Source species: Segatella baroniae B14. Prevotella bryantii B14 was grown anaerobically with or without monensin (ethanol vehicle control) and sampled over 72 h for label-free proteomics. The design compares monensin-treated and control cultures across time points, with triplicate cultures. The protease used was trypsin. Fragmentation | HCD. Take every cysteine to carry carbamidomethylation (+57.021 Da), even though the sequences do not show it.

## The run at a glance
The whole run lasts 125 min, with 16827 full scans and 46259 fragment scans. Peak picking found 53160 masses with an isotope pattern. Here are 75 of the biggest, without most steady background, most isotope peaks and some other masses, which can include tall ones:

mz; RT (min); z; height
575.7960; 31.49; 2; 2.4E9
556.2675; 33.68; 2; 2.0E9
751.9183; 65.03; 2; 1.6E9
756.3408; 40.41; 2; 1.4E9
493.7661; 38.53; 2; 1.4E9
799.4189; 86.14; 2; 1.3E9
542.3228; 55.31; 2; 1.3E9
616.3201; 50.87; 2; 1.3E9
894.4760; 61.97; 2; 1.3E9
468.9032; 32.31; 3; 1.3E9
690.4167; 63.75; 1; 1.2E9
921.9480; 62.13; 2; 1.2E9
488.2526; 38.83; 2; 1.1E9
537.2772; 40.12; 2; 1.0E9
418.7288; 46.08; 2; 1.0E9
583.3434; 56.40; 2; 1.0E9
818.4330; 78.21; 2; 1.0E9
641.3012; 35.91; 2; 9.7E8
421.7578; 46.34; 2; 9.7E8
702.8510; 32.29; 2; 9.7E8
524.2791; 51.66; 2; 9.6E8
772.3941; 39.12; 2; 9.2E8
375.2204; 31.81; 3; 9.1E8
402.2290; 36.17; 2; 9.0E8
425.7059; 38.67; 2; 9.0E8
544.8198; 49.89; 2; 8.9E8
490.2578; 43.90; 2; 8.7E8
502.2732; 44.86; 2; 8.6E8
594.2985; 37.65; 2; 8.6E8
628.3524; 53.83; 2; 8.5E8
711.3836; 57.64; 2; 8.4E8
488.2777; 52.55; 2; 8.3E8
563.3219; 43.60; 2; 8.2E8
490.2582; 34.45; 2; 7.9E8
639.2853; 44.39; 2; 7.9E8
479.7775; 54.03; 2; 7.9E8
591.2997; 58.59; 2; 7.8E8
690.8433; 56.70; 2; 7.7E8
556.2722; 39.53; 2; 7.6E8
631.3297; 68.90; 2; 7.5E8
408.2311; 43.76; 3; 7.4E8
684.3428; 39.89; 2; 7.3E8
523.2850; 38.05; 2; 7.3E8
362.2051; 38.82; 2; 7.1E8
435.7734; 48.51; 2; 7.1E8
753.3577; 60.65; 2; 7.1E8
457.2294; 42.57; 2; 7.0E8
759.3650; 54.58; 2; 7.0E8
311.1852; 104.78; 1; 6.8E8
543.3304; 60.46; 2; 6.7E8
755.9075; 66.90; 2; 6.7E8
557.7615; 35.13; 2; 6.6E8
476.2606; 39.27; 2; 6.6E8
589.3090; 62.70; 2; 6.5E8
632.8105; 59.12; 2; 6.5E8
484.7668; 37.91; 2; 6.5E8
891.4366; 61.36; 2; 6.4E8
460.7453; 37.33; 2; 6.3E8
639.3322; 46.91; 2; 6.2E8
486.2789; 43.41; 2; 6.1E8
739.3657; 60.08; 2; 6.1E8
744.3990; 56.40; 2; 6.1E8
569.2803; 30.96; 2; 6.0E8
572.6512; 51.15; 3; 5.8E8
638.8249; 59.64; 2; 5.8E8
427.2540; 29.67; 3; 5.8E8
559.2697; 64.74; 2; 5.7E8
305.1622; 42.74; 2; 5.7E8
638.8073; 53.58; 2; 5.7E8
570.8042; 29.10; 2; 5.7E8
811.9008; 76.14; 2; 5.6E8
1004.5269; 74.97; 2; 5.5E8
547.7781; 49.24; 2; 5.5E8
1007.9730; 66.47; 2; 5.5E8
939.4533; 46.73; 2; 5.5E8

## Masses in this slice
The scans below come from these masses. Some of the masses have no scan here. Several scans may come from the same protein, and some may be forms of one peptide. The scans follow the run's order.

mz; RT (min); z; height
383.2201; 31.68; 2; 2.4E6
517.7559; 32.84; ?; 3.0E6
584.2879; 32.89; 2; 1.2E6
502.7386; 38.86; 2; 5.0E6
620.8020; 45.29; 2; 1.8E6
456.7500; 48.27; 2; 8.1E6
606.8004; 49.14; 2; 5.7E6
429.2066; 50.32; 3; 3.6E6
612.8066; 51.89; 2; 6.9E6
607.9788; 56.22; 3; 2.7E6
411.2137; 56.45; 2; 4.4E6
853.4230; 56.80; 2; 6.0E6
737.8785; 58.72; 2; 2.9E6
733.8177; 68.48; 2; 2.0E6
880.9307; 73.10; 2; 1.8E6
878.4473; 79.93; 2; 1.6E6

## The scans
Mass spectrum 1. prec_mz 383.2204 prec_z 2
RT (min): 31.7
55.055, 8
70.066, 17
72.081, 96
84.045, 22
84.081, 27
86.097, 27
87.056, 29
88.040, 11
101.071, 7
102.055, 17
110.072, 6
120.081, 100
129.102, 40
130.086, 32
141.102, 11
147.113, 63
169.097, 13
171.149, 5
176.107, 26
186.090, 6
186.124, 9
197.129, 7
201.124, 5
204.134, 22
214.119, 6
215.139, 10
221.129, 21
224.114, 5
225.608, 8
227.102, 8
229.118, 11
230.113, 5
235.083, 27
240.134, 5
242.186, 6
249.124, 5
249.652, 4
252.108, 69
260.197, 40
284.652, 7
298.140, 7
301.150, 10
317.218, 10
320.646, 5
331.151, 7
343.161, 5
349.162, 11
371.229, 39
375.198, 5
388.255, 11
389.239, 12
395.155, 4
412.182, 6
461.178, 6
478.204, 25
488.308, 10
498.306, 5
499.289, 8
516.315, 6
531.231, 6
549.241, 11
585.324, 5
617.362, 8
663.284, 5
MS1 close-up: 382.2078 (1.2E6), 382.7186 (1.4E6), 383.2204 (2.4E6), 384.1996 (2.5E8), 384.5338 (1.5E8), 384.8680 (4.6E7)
Candidate: FTQAIGK with an M+1 precursor
Confidence: 0.99
From: Glycosyl hydrolase, family 2 (PBR_2074, D8DY38, Segatella baroniae)
Assigned peaks: 147.113: y(1), 204.134: y(2), 317.218: y(3), 388.255: y(4), 516.315: y(5), 617.362: y(6), 249.124: b(2), 129.102: y(1)-18, 130.086: y(1)-17, 186.124: y(2)-18, 371.229: y(4)-17, 499.289: y(5)-17, 221.129: a(2), 301.150: TQA internal, 84.045: imm. Q-17, 84.081: imm. K-17, 86.097: imm. L/I, 101.071: imm. Q, 120.081: imm. F

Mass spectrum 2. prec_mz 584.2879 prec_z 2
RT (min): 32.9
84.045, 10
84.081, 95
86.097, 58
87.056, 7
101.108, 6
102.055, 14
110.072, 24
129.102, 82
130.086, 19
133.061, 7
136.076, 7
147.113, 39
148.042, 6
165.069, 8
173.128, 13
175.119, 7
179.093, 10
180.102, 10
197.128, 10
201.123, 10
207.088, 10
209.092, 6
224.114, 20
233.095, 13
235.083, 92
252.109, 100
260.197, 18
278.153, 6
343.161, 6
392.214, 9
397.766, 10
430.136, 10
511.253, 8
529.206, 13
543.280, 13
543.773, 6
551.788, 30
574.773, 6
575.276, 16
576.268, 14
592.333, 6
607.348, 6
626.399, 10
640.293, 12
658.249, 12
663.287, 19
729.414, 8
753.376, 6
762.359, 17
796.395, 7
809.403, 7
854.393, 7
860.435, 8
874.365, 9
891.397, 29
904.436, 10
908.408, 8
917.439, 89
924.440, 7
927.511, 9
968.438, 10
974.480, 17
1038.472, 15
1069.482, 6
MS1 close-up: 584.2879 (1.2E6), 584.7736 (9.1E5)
Candidate: KNDSDLSM(+15.99)LK with an M+1 precursor
Confidence: 0.90
From: Glycosyl hydrolase, family 2 (PBR_2074, D8DY38, Segatella baroniae)
Assigned peaks: 147.113: y(1), 260.197: y(2), 607.348: y(5), 809.403: y(7), 924.440: y(8), 1038.472: y(9), 129.102: y(1)-18, 130.086: y(1)-17, 860.435: y(8)-64, 974.480: y(9)-64, 101.108: a(1), 551.788: prec-64^2+, 575.276: prec-17^2+, 84.081: imm. K-17, 86.097: imm. L/I, 87.056: imm. N

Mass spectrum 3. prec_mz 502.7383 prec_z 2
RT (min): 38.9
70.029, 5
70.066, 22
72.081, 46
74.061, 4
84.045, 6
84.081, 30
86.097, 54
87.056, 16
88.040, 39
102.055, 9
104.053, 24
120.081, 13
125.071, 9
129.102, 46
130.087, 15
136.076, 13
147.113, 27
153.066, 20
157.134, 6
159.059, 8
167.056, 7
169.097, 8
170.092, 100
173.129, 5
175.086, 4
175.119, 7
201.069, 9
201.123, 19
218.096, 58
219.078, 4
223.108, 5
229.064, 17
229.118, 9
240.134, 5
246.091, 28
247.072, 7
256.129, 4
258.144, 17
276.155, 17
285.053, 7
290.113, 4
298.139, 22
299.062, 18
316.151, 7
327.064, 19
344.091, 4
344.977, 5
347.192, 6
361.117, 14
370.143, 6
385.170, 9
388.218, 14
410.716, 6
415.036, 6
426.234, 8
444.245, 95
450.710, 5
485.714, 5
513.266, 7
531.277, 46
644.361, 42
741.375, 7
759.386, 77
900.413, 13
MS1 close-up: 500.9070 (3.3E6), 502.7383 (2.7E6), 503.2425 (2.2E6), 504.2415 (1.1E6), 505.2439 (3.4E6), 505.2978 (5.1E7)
Candidate: NMDLSPAEK
Confidence: 0.99
From: Glycosyl hydrolase, family 2 (PBR_2074, D8DY38, Segatella baroniae)
Assigned peaks: 147.113: y(1), 276.155: y(2), 347.192: y(3), 444.245: y(4), 531.277: y(5), 644.361: y(6), 759.386: y(7), 246.091: b(2), 361.117: b(3), 129.102: y(1)-18, 130.087: y(1)-17, 258.144: y(2)-18, 426.234: y(4)-18, 513.266: y(5)-18, 741.375: y(7)-18, 229.064: b(2)-17, 344.091: b(3)-17, 87.056: a(1), 218.096: a(2), 169.097: PA internal, 173.129: LS-28 internal, 201.123: LS internal, 219.078: MD-28 internal, 229.118: DL internal, 247.072: MD internal, 256.129: SPA internal, 298.139: PAE internal, 316.151: DLS internal, 385.170: SPAE internal, 70.066: imm. P, 84.045: imm. E-18, 84.081: imm. K-17, 86.097: imm. L/I, 88.040: imm. D, 102.055: imm. E, 104.053: imm. M

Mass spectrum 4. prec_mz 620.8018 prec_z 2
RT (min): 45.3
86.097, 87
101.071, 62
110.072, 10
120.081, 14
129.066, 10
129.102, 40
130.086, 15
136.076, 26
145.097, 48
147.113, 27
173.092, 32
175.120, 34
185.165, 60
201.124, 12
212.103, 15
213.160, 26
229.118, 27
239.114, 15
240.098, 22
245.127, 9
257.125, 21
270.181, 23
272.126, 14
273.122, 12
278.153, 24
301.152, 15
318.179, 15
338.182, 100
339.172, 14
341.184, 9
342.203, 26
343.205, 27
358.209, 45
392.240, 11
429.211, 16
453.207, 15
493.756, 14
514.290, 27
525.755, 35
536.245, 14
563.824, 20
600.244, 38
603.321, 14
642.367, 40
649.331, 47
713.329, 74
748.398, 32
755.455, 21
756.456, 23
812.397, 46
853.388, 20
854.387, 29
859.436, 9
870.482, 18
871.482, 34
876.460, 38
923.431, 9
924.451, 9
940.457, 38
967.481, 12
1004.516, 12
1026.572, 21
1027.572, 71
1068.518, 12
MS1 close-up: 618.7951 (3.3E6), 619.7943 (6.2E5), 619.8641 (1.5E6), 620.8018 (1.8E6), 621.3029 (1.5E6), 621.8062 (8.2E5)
Candidate: TAQQVIM(+15.99)DYR
Confidence: 0.99
From: Glycosyl hydrolase, family 2 (PBR_2074, D8DY38, Segatella baroniae)
Assigned peaks: 175.120: y(1), 338.182: y(2), 453.207: y(3), 600.244: y(4), 713.329: y(5), 812.397: y(6), 940.457: y(7), 1068.518: y(8), 173.092: b(2), 301.152: b(3), 429.211: b(4), 536.245: y(4)-64, 649.331: y(5)-64, 748.398: y(6)-64, 876.460: y(7)-64, 923.431: y(7)-17, 1004.516: y(8)-64, 525.755: y(8)-18^2+, 145.097: a(2), 86.097: imm. L/I, 101.071: imm. Q, 136.076: imm. Y

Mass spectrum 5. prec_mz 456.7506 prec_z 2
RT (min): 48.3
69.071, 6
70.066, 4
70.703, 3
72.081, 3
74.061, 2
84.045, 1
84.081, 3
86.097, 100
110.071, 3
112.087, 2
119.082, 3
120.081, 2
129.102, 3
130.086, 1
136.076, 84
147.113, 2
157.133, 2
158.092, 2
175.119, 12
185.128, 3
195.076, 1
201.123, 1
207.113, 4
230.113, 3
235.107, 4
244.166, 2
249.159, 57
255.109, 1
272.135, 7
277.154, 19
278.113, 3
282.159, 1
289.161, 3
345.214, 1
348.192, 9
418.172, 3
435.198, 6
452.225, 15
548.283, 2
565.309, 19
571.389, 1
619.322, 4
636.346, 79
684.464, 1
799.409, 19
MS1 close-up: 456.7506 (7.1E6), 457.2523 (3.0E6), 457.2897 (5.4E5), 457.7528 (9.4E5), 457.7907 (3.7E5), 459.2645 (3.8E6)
Candidate: IYALYNR
Confidence: 0.99
From: Glycosyl hydrolase, family 2 (PBR_2074, D8DY38, Segatella baroniae)
Assigned peaks: 175.119: y(1), 289.161: y(2), 452.225: y(3), 565.309: y(4), 636.346: y(5), 799.409: y(6), 277.154: b(2), 348.192: b(3), 158.092: y(1)-17, 272.135: y(2)-17, 435.198: y(3)-17, 548.283: y(4)-17, 619.322: y(5)-17, 249.159: a(2), 157.133: AL-28 internal, 185.128: AL internal, 207.113: YA-28 internal, 235.107: YA internal, 278.113: YN internal, 86.097: imm. L/I, 112.087: imm. R-17, 136.076: imm. Y

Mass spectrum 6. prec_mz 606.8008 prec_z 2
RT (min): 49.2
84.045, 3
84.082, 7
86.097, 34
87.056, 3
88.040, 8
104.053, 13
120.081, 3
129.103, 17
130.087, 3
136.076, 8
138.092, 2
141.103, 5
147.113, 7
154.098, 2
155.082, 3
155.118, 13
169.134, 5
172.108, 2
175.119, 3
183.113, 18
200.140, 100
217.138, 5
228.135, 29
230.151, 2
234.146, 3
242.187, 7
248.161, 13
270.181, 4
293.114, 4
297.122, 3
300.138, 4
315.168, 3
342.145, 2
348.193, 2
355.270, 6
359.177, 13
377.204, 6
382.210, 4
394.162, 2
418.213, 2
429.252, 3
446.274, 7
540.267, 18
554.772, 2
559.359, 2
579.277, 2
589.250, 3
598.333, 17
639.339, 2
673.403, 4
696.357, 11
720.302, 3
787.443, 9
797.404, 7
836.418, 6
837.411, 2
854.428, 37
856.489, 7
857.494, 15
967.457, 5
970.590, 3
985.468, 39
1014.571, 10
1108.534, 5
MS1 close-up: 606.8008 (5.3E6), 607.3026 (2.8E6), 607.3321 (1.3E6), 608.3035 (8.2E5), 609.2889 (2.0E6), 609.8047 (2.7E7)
Candidate: NLMGTGVYETK
Confidence: 0.99
From: Glycosyl hydrolase, family 2 (PBR_2074, D8DY38, Segatella baroniae)
Assigned peaks: 147.113: y(1), 248.161: y(2), 377.204: y(3), 540.267: y(4), 639.339: y(5), 696.357: y(6), 797.404: y(7), 854.428: y(8), 985.468: y(9), 228.135: b(2), 359.177: b(3), 129.103: y(1)-18, 130.087: y(1)-17, 230.151: y(2)-18, 836.418: y(8)-18, 967.457: y(9)-18, 342.145: b(3)-17, 87.056: a(1), 200.140: a(2), 293.114: YE internal, 315.168: GTGV internal, 394.162: YET internal, 84.045: imm. E-18, 84.082: imm. K-17, 86.097: imm. L/I, 104.053: imm. M, 136.076: imm. Y

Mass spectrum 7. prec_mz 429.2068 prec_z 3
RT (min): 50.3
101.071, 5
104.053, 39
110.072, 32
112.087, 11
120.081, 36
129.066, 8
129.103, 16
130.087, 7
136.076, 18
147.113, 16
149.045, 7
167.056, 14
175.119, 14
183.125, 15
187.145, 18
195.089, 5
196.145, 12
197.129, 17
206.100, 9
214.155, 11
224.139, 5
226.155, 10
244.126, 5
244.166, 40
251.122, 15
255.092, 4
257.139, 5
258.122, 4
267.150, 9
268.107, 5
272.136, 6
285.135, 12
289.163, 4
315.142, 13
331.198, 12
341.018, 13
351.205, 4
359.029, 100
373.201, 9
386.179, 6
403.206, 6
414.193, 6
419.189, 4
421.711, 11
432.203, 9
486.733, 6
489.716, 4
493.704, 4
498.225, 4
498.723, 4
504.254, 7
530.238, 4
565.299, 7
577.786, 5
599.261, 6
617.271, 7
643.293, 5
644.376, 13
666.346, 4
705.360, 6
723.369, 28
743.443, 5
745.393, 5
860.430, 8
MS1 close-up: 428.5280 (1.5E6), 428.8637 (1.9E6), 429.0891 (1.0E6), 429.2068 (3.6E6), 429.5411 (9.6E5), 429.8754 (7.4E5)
Candidate: MFFHGTAYSPK
Confidence: 0.99
From: Glycosyl hydrolase, family 2 (PBR_2074, D8DY38, Segatella baroniae)
Assigned peaks: 147.113: y(1), 244.166: y(2), 331.198: y(3), 565.299: y(5), 666.346: y(6), 723.369: y(7), 860.430: y(8), 504.254: y(9)^2+, 577.786: y(10)^2+, 129.103: y(1)-18, 130.087: y(1)-17, 226.155: y(2)-18, 705.360: y(7)-18, 421.711: y(8)-18^2+, 251.122: a(2), 432.203: FFH internal, 104.053: imm. M, 110.072: imm. H, 120.081: imm. F, 136.076: imm. Y

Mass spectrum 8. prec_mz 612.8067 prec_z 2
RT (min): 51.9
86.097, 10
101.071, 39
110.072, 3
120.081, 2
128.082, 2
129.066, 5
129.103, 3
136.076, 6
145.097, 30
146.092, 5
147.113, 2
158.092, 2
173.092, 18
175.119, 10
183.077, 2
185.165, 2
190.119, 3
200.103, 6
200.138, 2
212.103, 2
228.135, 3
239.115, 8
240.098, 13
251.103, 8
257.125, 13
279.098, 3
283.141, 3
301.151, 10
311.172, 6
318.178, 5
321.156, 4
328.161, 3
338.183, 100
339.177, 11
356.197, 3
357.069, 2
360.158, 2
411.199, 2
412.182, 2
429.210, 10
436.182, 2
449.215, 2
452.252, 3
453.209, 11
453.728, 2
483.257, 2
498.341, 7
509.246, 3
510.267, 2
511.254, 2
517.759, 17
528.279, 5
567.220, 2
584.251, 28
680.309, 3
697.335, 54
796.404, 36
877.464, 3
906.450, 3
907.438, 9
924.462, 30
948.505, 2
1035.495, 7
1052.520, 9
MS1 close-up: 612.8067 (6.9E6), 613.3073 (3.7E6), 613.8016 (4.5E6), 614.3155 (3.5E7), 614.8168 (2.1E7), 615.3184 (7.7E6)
Against scan 4, this peptide measures about 15.99 Da lighter. Recurring here: scan 4's b(2), b(3), b(4), y(1), y(2) and y(3). Moved by the same mass: that scan's y(4) to 584.251, y(5) to 697.335, y(6) to 796.404, y(7) to 924.462, y(8) to 1052.520.
Candidate: TAQQVIMDYR
Confidence: 0.99
From: Glycosyl hydrolase, family 2 (PBR_2074, D8DY38, Segatella baroniae)
Assigned peaks: 175.119: y(1), 338.183: y(2), 453.209: y(3), 584.251: y(4), 697.335: y(5), 796.404: y(6), 924.462: y(7), 1052.520: y(8), 173.092: b(2), 301.151: b(3), 429.210: b(4), 528.279: b(5), 158.092: y(1)-17, 321.156: y(2)-17, 436.182: y(3)-17, 567.220: y(4)-17, 680.309: y(5)-17, 906.450: y(7)-18, 907.438: y(7)-17, 453.728: y(7)-18^2+, 1035.495: y(8)-17, 517.759: y(8)-18^2+, 283.141: b(3)-18, 411.199: b(4)-18, 412.182: b(4)-17, 510.267: b(5)-18, 511.254: b(5)-17, 145.097: a(2), 200.103: AQ internal, 200.138: QV-28 internal, 228.135: QV internal, 251.103: DY-28 internal, 257.125: QQ internal, 279.098: DY internal, 328.161: AQQ internal, 360.158: IMD internal, 86.097: imm. L/I, 101.071: imm. Q, 136.076: imm. Y

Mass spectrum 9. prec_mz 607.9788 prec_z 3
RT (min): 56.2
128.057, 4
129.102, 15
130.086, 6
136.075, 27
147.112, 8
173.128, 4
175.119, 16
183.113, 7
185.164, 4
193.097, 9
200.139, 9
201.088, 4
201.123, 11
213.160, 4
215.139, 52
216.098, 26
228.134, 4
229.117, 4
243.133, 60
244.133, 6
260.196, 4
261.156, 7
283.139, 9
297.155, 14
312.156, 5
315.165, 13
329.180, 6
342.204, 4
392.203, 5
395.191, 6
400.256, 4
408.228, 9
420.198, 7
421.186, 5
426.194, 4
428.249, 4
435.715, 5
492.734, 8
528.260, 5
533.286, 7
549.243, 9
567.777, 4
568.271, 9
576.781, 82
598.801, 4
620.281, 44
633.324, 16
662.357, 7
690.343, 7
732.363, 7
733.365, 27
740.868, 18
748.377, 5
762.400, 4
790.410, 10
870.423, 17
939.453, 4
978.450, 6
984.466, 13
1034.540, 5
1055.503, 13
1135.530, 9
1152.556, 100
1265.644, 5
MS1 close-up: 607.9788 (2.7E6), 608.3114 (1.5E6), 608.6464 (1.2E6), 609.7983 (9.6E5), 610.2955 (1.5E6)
Candidate: IEVTNLPANHIAQMDR
Confidence: 0.99
From: Glycosyl hydrolase, family 2 (PBR_2074, D8DY38, Segatella baroniae)
Assigned peaks: 175.119: y(1), 421.186: y(3), 549.243: y(4), 620.281: y(5), 733.365: y(6), 870.423: y(7), 435.715: y(7)^2+, 984.466: y(8), 492.734: y(8)^2+, 1055.503: y(9), 528.260: y(9)^2+, 1152.556: y(10), 576.781: y(10)^2+, 1265.644: y(11), 633.324: y(11)^2+, 690.343: y(12)^2+, 740.868: y(13)^2+, 790.410: y(14)^2+, 243.133: b(2), 342.204: b(3), 1135.530: y(10)-17, 567.777: y(10)-18^2+, 568.271: y(10)-17^2+, 215.139: a(2), 173.128: VT-28 internal, 183.113: VT-18 internal, 200.139: NL-28 internal, 201.123: VT internal, 216.098: TN internal, 228.134: NL internal, 229.117: EV internal, 283.139: PAN internal, 297.155: VTN-18 internal, 315.165: VTN internal, 329.180: TNL internal, 420.198: PANH internal, 428.249: VTNL internal

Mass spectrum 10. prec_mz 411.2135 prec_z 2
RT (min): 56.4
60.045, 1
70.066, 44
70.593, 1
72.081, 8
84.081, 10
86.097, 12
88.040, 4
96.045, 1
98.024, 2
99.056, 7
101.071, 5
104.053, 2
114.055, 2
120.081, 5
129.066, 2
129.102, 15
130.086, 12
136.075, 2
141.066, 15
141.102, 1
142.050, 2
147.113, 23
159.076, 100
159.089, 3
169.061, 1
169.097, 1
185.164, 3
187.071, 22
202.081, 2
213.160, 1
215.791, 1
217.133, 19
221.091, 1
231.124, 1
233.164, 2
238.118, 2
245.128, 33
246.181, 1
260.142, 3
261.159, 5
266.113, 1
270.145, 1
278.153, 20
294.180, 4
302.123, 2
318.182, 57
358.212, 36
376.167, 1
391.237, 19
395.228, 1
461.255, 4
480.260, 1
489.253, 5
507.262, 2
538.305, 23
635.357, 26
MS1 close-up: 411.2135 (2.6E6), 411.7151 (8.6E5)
Candidate: DAPFLMK
Confidence: 0.99
From: Glycosyl hydrolase, family 2 (PBR_2074, D8DY38, Segatella baroniae)
Assigned peaks: 147.113: y(1), 278.153: y(2), 391.237: y(3), 538.305: y(4), 635.357: y(5), 318.182: y(5)^2+, 187.071: b(2), 129.102: y(1)-18, 130.086: y(1)-17, 260.142: y(2)-18, 169.061: b(2)-18, 266.113: b(3)-18, 88.040: a(1), 159.076: a(2), 141.102: AP-28 internal, 169.097: AP internal, 217.133: PF-28 internal, 233.164: FL-28 internal, 245.128: PF internal, 261.159: FL internal, 358.212: PFL internal, 489.253: PFLM internal, 70.066: imm. P, 84.081: imm. K-17, 86.097: imm. L/I, 104.053: imm. M, 120.081: imm. F

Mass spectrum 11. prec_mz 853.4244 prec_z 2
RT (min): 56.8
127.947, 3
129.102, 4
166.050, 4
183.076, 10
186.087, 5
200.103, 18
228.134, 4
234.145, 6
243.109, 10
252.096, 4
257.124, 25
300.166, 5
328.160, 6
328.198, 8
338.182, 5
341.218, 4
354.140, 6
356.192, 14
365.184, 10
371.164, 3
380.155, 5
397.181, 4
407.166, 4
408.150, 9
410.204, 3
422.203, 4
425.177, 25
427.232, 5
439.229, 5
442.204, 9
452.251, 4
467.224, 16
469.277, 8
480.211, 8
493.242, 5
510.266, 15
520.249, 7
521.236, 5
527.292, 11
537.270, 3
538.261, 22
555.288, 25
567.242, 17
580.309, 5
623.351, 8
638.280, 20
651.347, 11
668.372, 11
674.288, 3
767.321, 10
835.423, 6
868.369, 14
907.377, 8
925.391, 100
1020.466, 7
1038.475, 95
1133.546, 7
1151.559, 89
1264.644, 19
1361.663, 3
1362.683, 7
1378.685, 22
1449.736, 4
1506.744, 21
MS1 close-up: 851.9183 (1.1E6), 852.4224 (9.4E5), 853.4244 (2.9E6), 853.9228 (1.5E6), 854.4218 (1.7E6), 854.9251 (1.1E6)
Candidate: AQGANIIIGTEASDMSK
Confidence: 0.99
From: Glycosyl hydrolase, family 2 (PBR_2074, D8DY38, Segatella baroniae)
Assigned peaks: 234.145: y(2), 365.184: y(3), 480.211: y(4), 567.242: y(5), 638.280: y(6), 767.321: y(7), 868.369: y(8), 925.391: y(9), 1038.475: y(10), 1151.559: y(11), 1264.644: y(12), 1378.685: y(13), 1506.744: y(15), 200.103: b(2), 257.124: b(3), 328.160: b(4), 442.204: b(5), 555.288: b(6), 668.372: b(7), 129.102: y(1)-18, 907.377: y(9)-18, 1020.466: y(10)-18, 1133.546: y(11)-18, 1361.663: y(13)-17, 183.076: b(2)-17, 425.177: b(5)-17, 538.261: b(6)-17, 651.347: b(7)-17, 300.166: a(4), 527.292: a(6), 186.087: QG internal, 228.134: NI internal, 243.109: GAN internal, 341.218: NII internal, 356.192: GANI internal, 371.164: QGAN internal

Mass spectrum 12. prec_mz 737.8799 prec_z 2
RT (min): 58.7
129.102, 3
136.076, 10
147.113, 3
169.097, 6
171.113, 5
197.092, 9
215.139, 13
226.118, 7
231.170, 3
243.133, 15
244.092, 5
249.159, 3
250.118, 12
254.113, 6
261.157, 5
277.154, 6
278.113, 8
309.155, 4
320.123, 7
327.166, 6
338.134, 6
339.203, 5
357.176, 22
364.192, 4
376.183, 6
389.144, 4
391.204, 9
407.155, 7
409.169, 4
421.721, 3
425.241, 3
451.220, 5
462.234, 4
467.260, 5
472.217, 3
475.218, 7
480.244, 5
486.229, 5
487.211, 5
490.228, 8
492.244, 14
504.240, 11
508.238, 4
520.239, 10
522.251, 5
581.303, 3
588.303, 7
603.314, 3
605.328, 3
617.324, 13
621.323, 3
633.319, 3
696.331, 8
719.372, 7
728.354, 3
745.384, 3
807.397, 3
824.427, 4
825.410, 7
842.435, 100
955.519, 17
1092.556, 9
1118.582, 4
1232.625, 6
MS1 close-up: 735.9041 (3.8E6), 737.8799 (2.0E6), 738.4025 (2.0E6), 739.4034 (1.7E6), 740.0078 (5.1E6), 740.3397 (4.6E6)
Candidate: LENYLPQLQNDK
Confidence: 0.99
From: Glycosyl hydrolase, family 2 (PBR_2074, D8DY38, Segatella baroniae)
Assigned peaks: 147.113: y(1), 376.183: y(3), 504.240: y(4), 617.324: y(5), 745.384: y(6), 842.435: y(7), 421.721: y(7)^2+, 955.519: y(8), 1118.582: y(9), 1232.625: y(10), 243.133: b(2), 357.176: b(3), 520.239: b(4), 633.319: b(5), 129.102: y(1)-18, 486.229: y(4)-18, 487.211: y(4)-17, 728.354: y(6)-17, 364.192: y(6)-18^2+, 824.427: y(7)-18, 825.410: y(7)-17, 215.139: a(2), 492.244: a(4), 605.328: a(5), 226.118: PQ internal, 244.092: EN internal, 249.159: YL-28 internal, 250.118: NY-28 internal, 277.154: YL internal, 278.113: NY internal, 339.203: LPQ internal, 389.144: ENY-18 internal, 407.155: ENY internal, 467.260: PQLQ internal, 581.303: PQLQN internal, 696.331: PQLQND internal, 136.076: imm. Y

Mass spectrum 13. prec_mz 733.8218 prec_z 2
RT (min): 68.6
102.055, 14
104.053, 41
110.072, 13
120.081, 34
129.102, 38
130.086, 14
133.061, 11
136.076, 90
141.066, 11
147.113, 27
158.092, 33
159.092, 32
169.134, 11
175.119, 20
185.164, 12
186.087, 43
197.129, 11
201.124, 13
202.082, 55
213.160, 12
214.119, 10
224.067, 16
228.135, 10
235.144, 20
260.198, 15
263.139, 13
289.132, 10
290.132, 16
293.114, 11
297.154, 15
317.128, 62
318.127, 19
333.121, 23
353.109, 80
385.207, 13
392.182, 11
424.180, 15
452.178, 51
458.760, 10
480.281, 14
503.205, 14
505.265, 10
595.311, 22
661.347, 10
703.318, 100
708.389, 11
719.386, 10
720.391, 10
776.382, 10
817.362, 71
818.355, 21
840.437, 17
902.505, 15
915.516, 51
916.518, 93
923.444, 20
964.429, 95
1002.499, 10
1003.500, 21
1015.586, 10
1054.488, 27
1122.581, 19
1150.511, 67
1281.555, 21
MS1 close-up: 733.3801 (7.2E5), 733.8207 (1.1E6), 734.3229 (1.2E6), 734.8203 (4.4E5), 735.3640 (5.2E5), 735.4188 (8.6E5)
Candidate: NAMWFNPMNGER
Confidence: 0.99
From: Glycosyl hydrolase, family 2 (PBR_2074, D8DY38, Segatella baroniae)
Assigned peaks: 175.119: y(1), 703.318: y(6), 817.362: y(7), 964.429: y(8), 1150.511: y(9), 1281.555: y(10), 186.087: b(2), 317.128: b(3), 503.205: b(4), 158.092: a(2), 289.132: a(3), 102.055: imm. E, 104.053: imm. M, 120.081: imm. F, 159.092: imm. W

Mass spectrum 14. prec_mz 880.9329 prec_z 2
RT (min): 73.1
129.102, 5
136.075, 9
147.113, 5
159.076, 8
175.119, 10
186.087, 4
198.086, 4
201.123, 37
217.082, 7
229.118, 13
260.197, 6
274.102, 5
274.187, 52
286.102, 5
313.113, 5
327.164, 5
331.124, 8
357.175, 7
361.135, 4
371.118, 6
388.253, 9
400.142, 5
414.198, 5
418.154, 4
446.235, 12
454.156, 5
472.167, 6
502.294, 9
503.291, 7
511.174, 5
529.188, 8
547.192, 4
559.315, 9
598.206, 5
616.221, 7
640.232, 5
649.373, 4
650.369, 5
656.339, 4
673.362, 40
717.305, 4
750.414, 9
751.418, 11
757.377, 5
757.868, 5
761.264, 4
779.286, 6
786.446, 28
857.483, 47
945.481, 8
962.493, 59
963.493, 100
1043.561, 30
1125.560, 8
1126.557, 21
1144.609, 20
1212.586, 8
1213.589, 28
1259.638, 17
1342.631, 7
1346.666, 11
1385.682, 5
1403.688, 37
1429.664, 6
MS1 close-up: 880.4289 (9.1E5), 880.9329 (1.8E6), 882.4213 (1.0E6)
Candidate: DLQGSDTWAINLGDVR with an M+1 precursor
Confidence: 0.99
From: Glycosyl hydrolase, family 2 (PBR_2074, D8DY38, Segatella baroniae)
Assigned peaks: 175.119: y(1), 274.187: y(2), 446.235: y(4), 559.315: y(5), 673.362: y(6), 786.446: y(7), 857.483: y(8), 1043.561: y(9), 1144.609: y(10), 1259.638: y(11), 1346.666: y(12), 1403.688: y(13), 229.118: b(2), 357.175: b(3), 414.198: b(4), 717.305: b(7), 656.339: y(6)-17, 1385.682: y(13)-18, 757.377: y(14)-18^2+, 757.868: y(14)-17^2+, 201.123: a(2), 186.087: QG internal, 217.082: DT internal, 361.135: GSDT internal

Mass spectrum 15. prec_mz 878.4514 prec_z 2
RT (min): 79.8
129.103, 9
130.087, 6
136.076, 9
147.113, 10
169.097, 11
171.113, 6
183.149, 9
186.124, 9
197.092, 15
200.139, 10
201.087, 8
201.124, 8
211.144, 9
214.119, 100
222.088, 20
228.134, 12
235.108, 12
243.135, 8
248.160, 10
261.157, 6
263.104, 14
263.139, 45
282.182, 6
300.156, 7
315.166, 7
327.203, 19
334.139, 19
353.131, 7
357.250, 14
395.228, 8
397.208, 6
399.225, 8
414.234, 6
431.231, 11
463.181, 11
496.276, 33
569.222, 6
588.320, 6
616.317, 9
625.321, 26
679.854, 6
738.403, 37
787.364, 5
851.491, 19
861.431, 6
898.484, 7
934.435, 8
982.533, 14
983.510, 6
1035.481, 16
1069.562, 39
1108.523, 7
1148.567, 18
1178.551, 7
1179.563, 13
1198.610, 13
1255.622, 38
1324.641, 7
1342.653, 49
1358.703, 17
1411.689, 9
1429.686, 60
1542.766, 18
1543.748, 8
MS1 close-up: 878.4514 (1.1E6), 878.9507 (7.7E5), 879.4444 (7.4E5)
Candidate: VNLSSGESMILETFTK
Confidence: 0.90
From: Glycosyl hydrolase, family 2 (PBR_2074, D8DY38, Segatella baroniae)
Assigned peaks: 147.113: y(1), 248.160: y(2), 395.228: y(3), 496.276: y(4), 625.321: y(5), 738.403: y(6), 851.491: y(7), 982.533: y(8), 1069.562: y(9), 1198.610: y(10), 1255.622: y(11), 1342.653: y(12), 1429.686: y(13), 1542.766: y(14), 214.119: b(2), 327.203: b(3), 414.234: b(4), 129.103: y(1)-18, 130.087: y(1)-17, 1324.641: y(12)-18, 1411.689: y(13)-18, 197.092: b(2)-17, 397.208: b(4)-17, 186.124: a(2), 200.139: NL-28 internal, 201.124: LS internal, 228.134: NL internal, 243.135: LE internal, 315.166: NLS internal
Looks chimeric with: LGIDPILTDDVEELSK, charge 2, m/z 878.97; its peaks: 171.113: b(2), 399.225: b(4), 934.435: y(8), 1035.481: y(9), 1148.567: y(10), 1358.703: y(12)

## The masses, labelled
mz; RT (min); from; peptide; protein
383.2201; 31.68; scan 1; FTQAIGK with an M+1 precursor; Glycosyl hydrolase, family 2 (D8DY38)
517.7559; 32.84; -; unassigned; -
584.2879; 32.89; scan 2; KNDSDLSM(+15.99)LK with an M+1 precursor; Glycosyl hydrolase, family 2 (D8DY38)
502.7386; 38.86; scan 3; NMDLSPAEK; Glycosyl hydrolase, family 2 (D8DY38)
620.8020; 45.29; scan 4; TAQQVIM(+15.99)DYR; Glycosyl hydrolase, family 2 (D8DY38)
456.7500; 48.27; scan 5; IYALYNR; Glycosyl hydrolase, family 2 (D8DY38)
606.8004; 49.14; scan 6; NLMGTGVYETK; Glycosyl hydrolase, family 2 (D8DY38)
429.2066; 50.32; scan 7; MFFHGTAYSPK; Glycosyl hydrolase, family 2 (D8DY38)
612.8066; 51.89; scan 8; TAQQVIMDYR; Glycosyl hydrolase, family 2 (D8DY38)
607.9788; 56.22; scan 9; IEVTNLPANHIAQMDR; Glycosyl hydrolase, family 2 (D8DY38)
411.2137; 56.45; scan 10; DAPFLMK; Glycosyl hydrolase, family 2 (D8DY38)
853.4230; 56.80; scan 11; AQGANIIIGTEASDMSK; Glycosyl hydrolase, family 2 (D8DY38)
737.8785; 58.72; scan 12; LENYLPQLQNDK; Glycosyl hydrolase, family 2 (D8DY38)
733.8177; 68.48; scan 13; NAMWFNPMNGER; Glycosyl hydrolase, family 2 (D8DY38)
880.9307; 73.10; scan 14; DLQGSDTWAINLGDVR with an M+1 precursor; Glycosyl hydrolase, family 2 (D8DY38)
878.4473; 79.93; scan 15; VNLSSGESMILETFTK; Glycosyl hydrolase, family 2 (D8DY38)

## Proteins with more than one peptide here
- Scans 1, 2, 3, 4, 5, 6, 7, 8, 9, 10, 11, 12, 13, 14 and 15: 14 peptides of Glycosyl hydrolase, family 2 (PBR_2074, D8DY38, Segatella baroniae). These scans cover residues 95-101, 145-153, 200-206, 282-293, 302-311, 382-391, 439-449, 473-479, 595-611, 659-670, 682-697, 760-770, 777-792 and 829-844 of its 887 residues.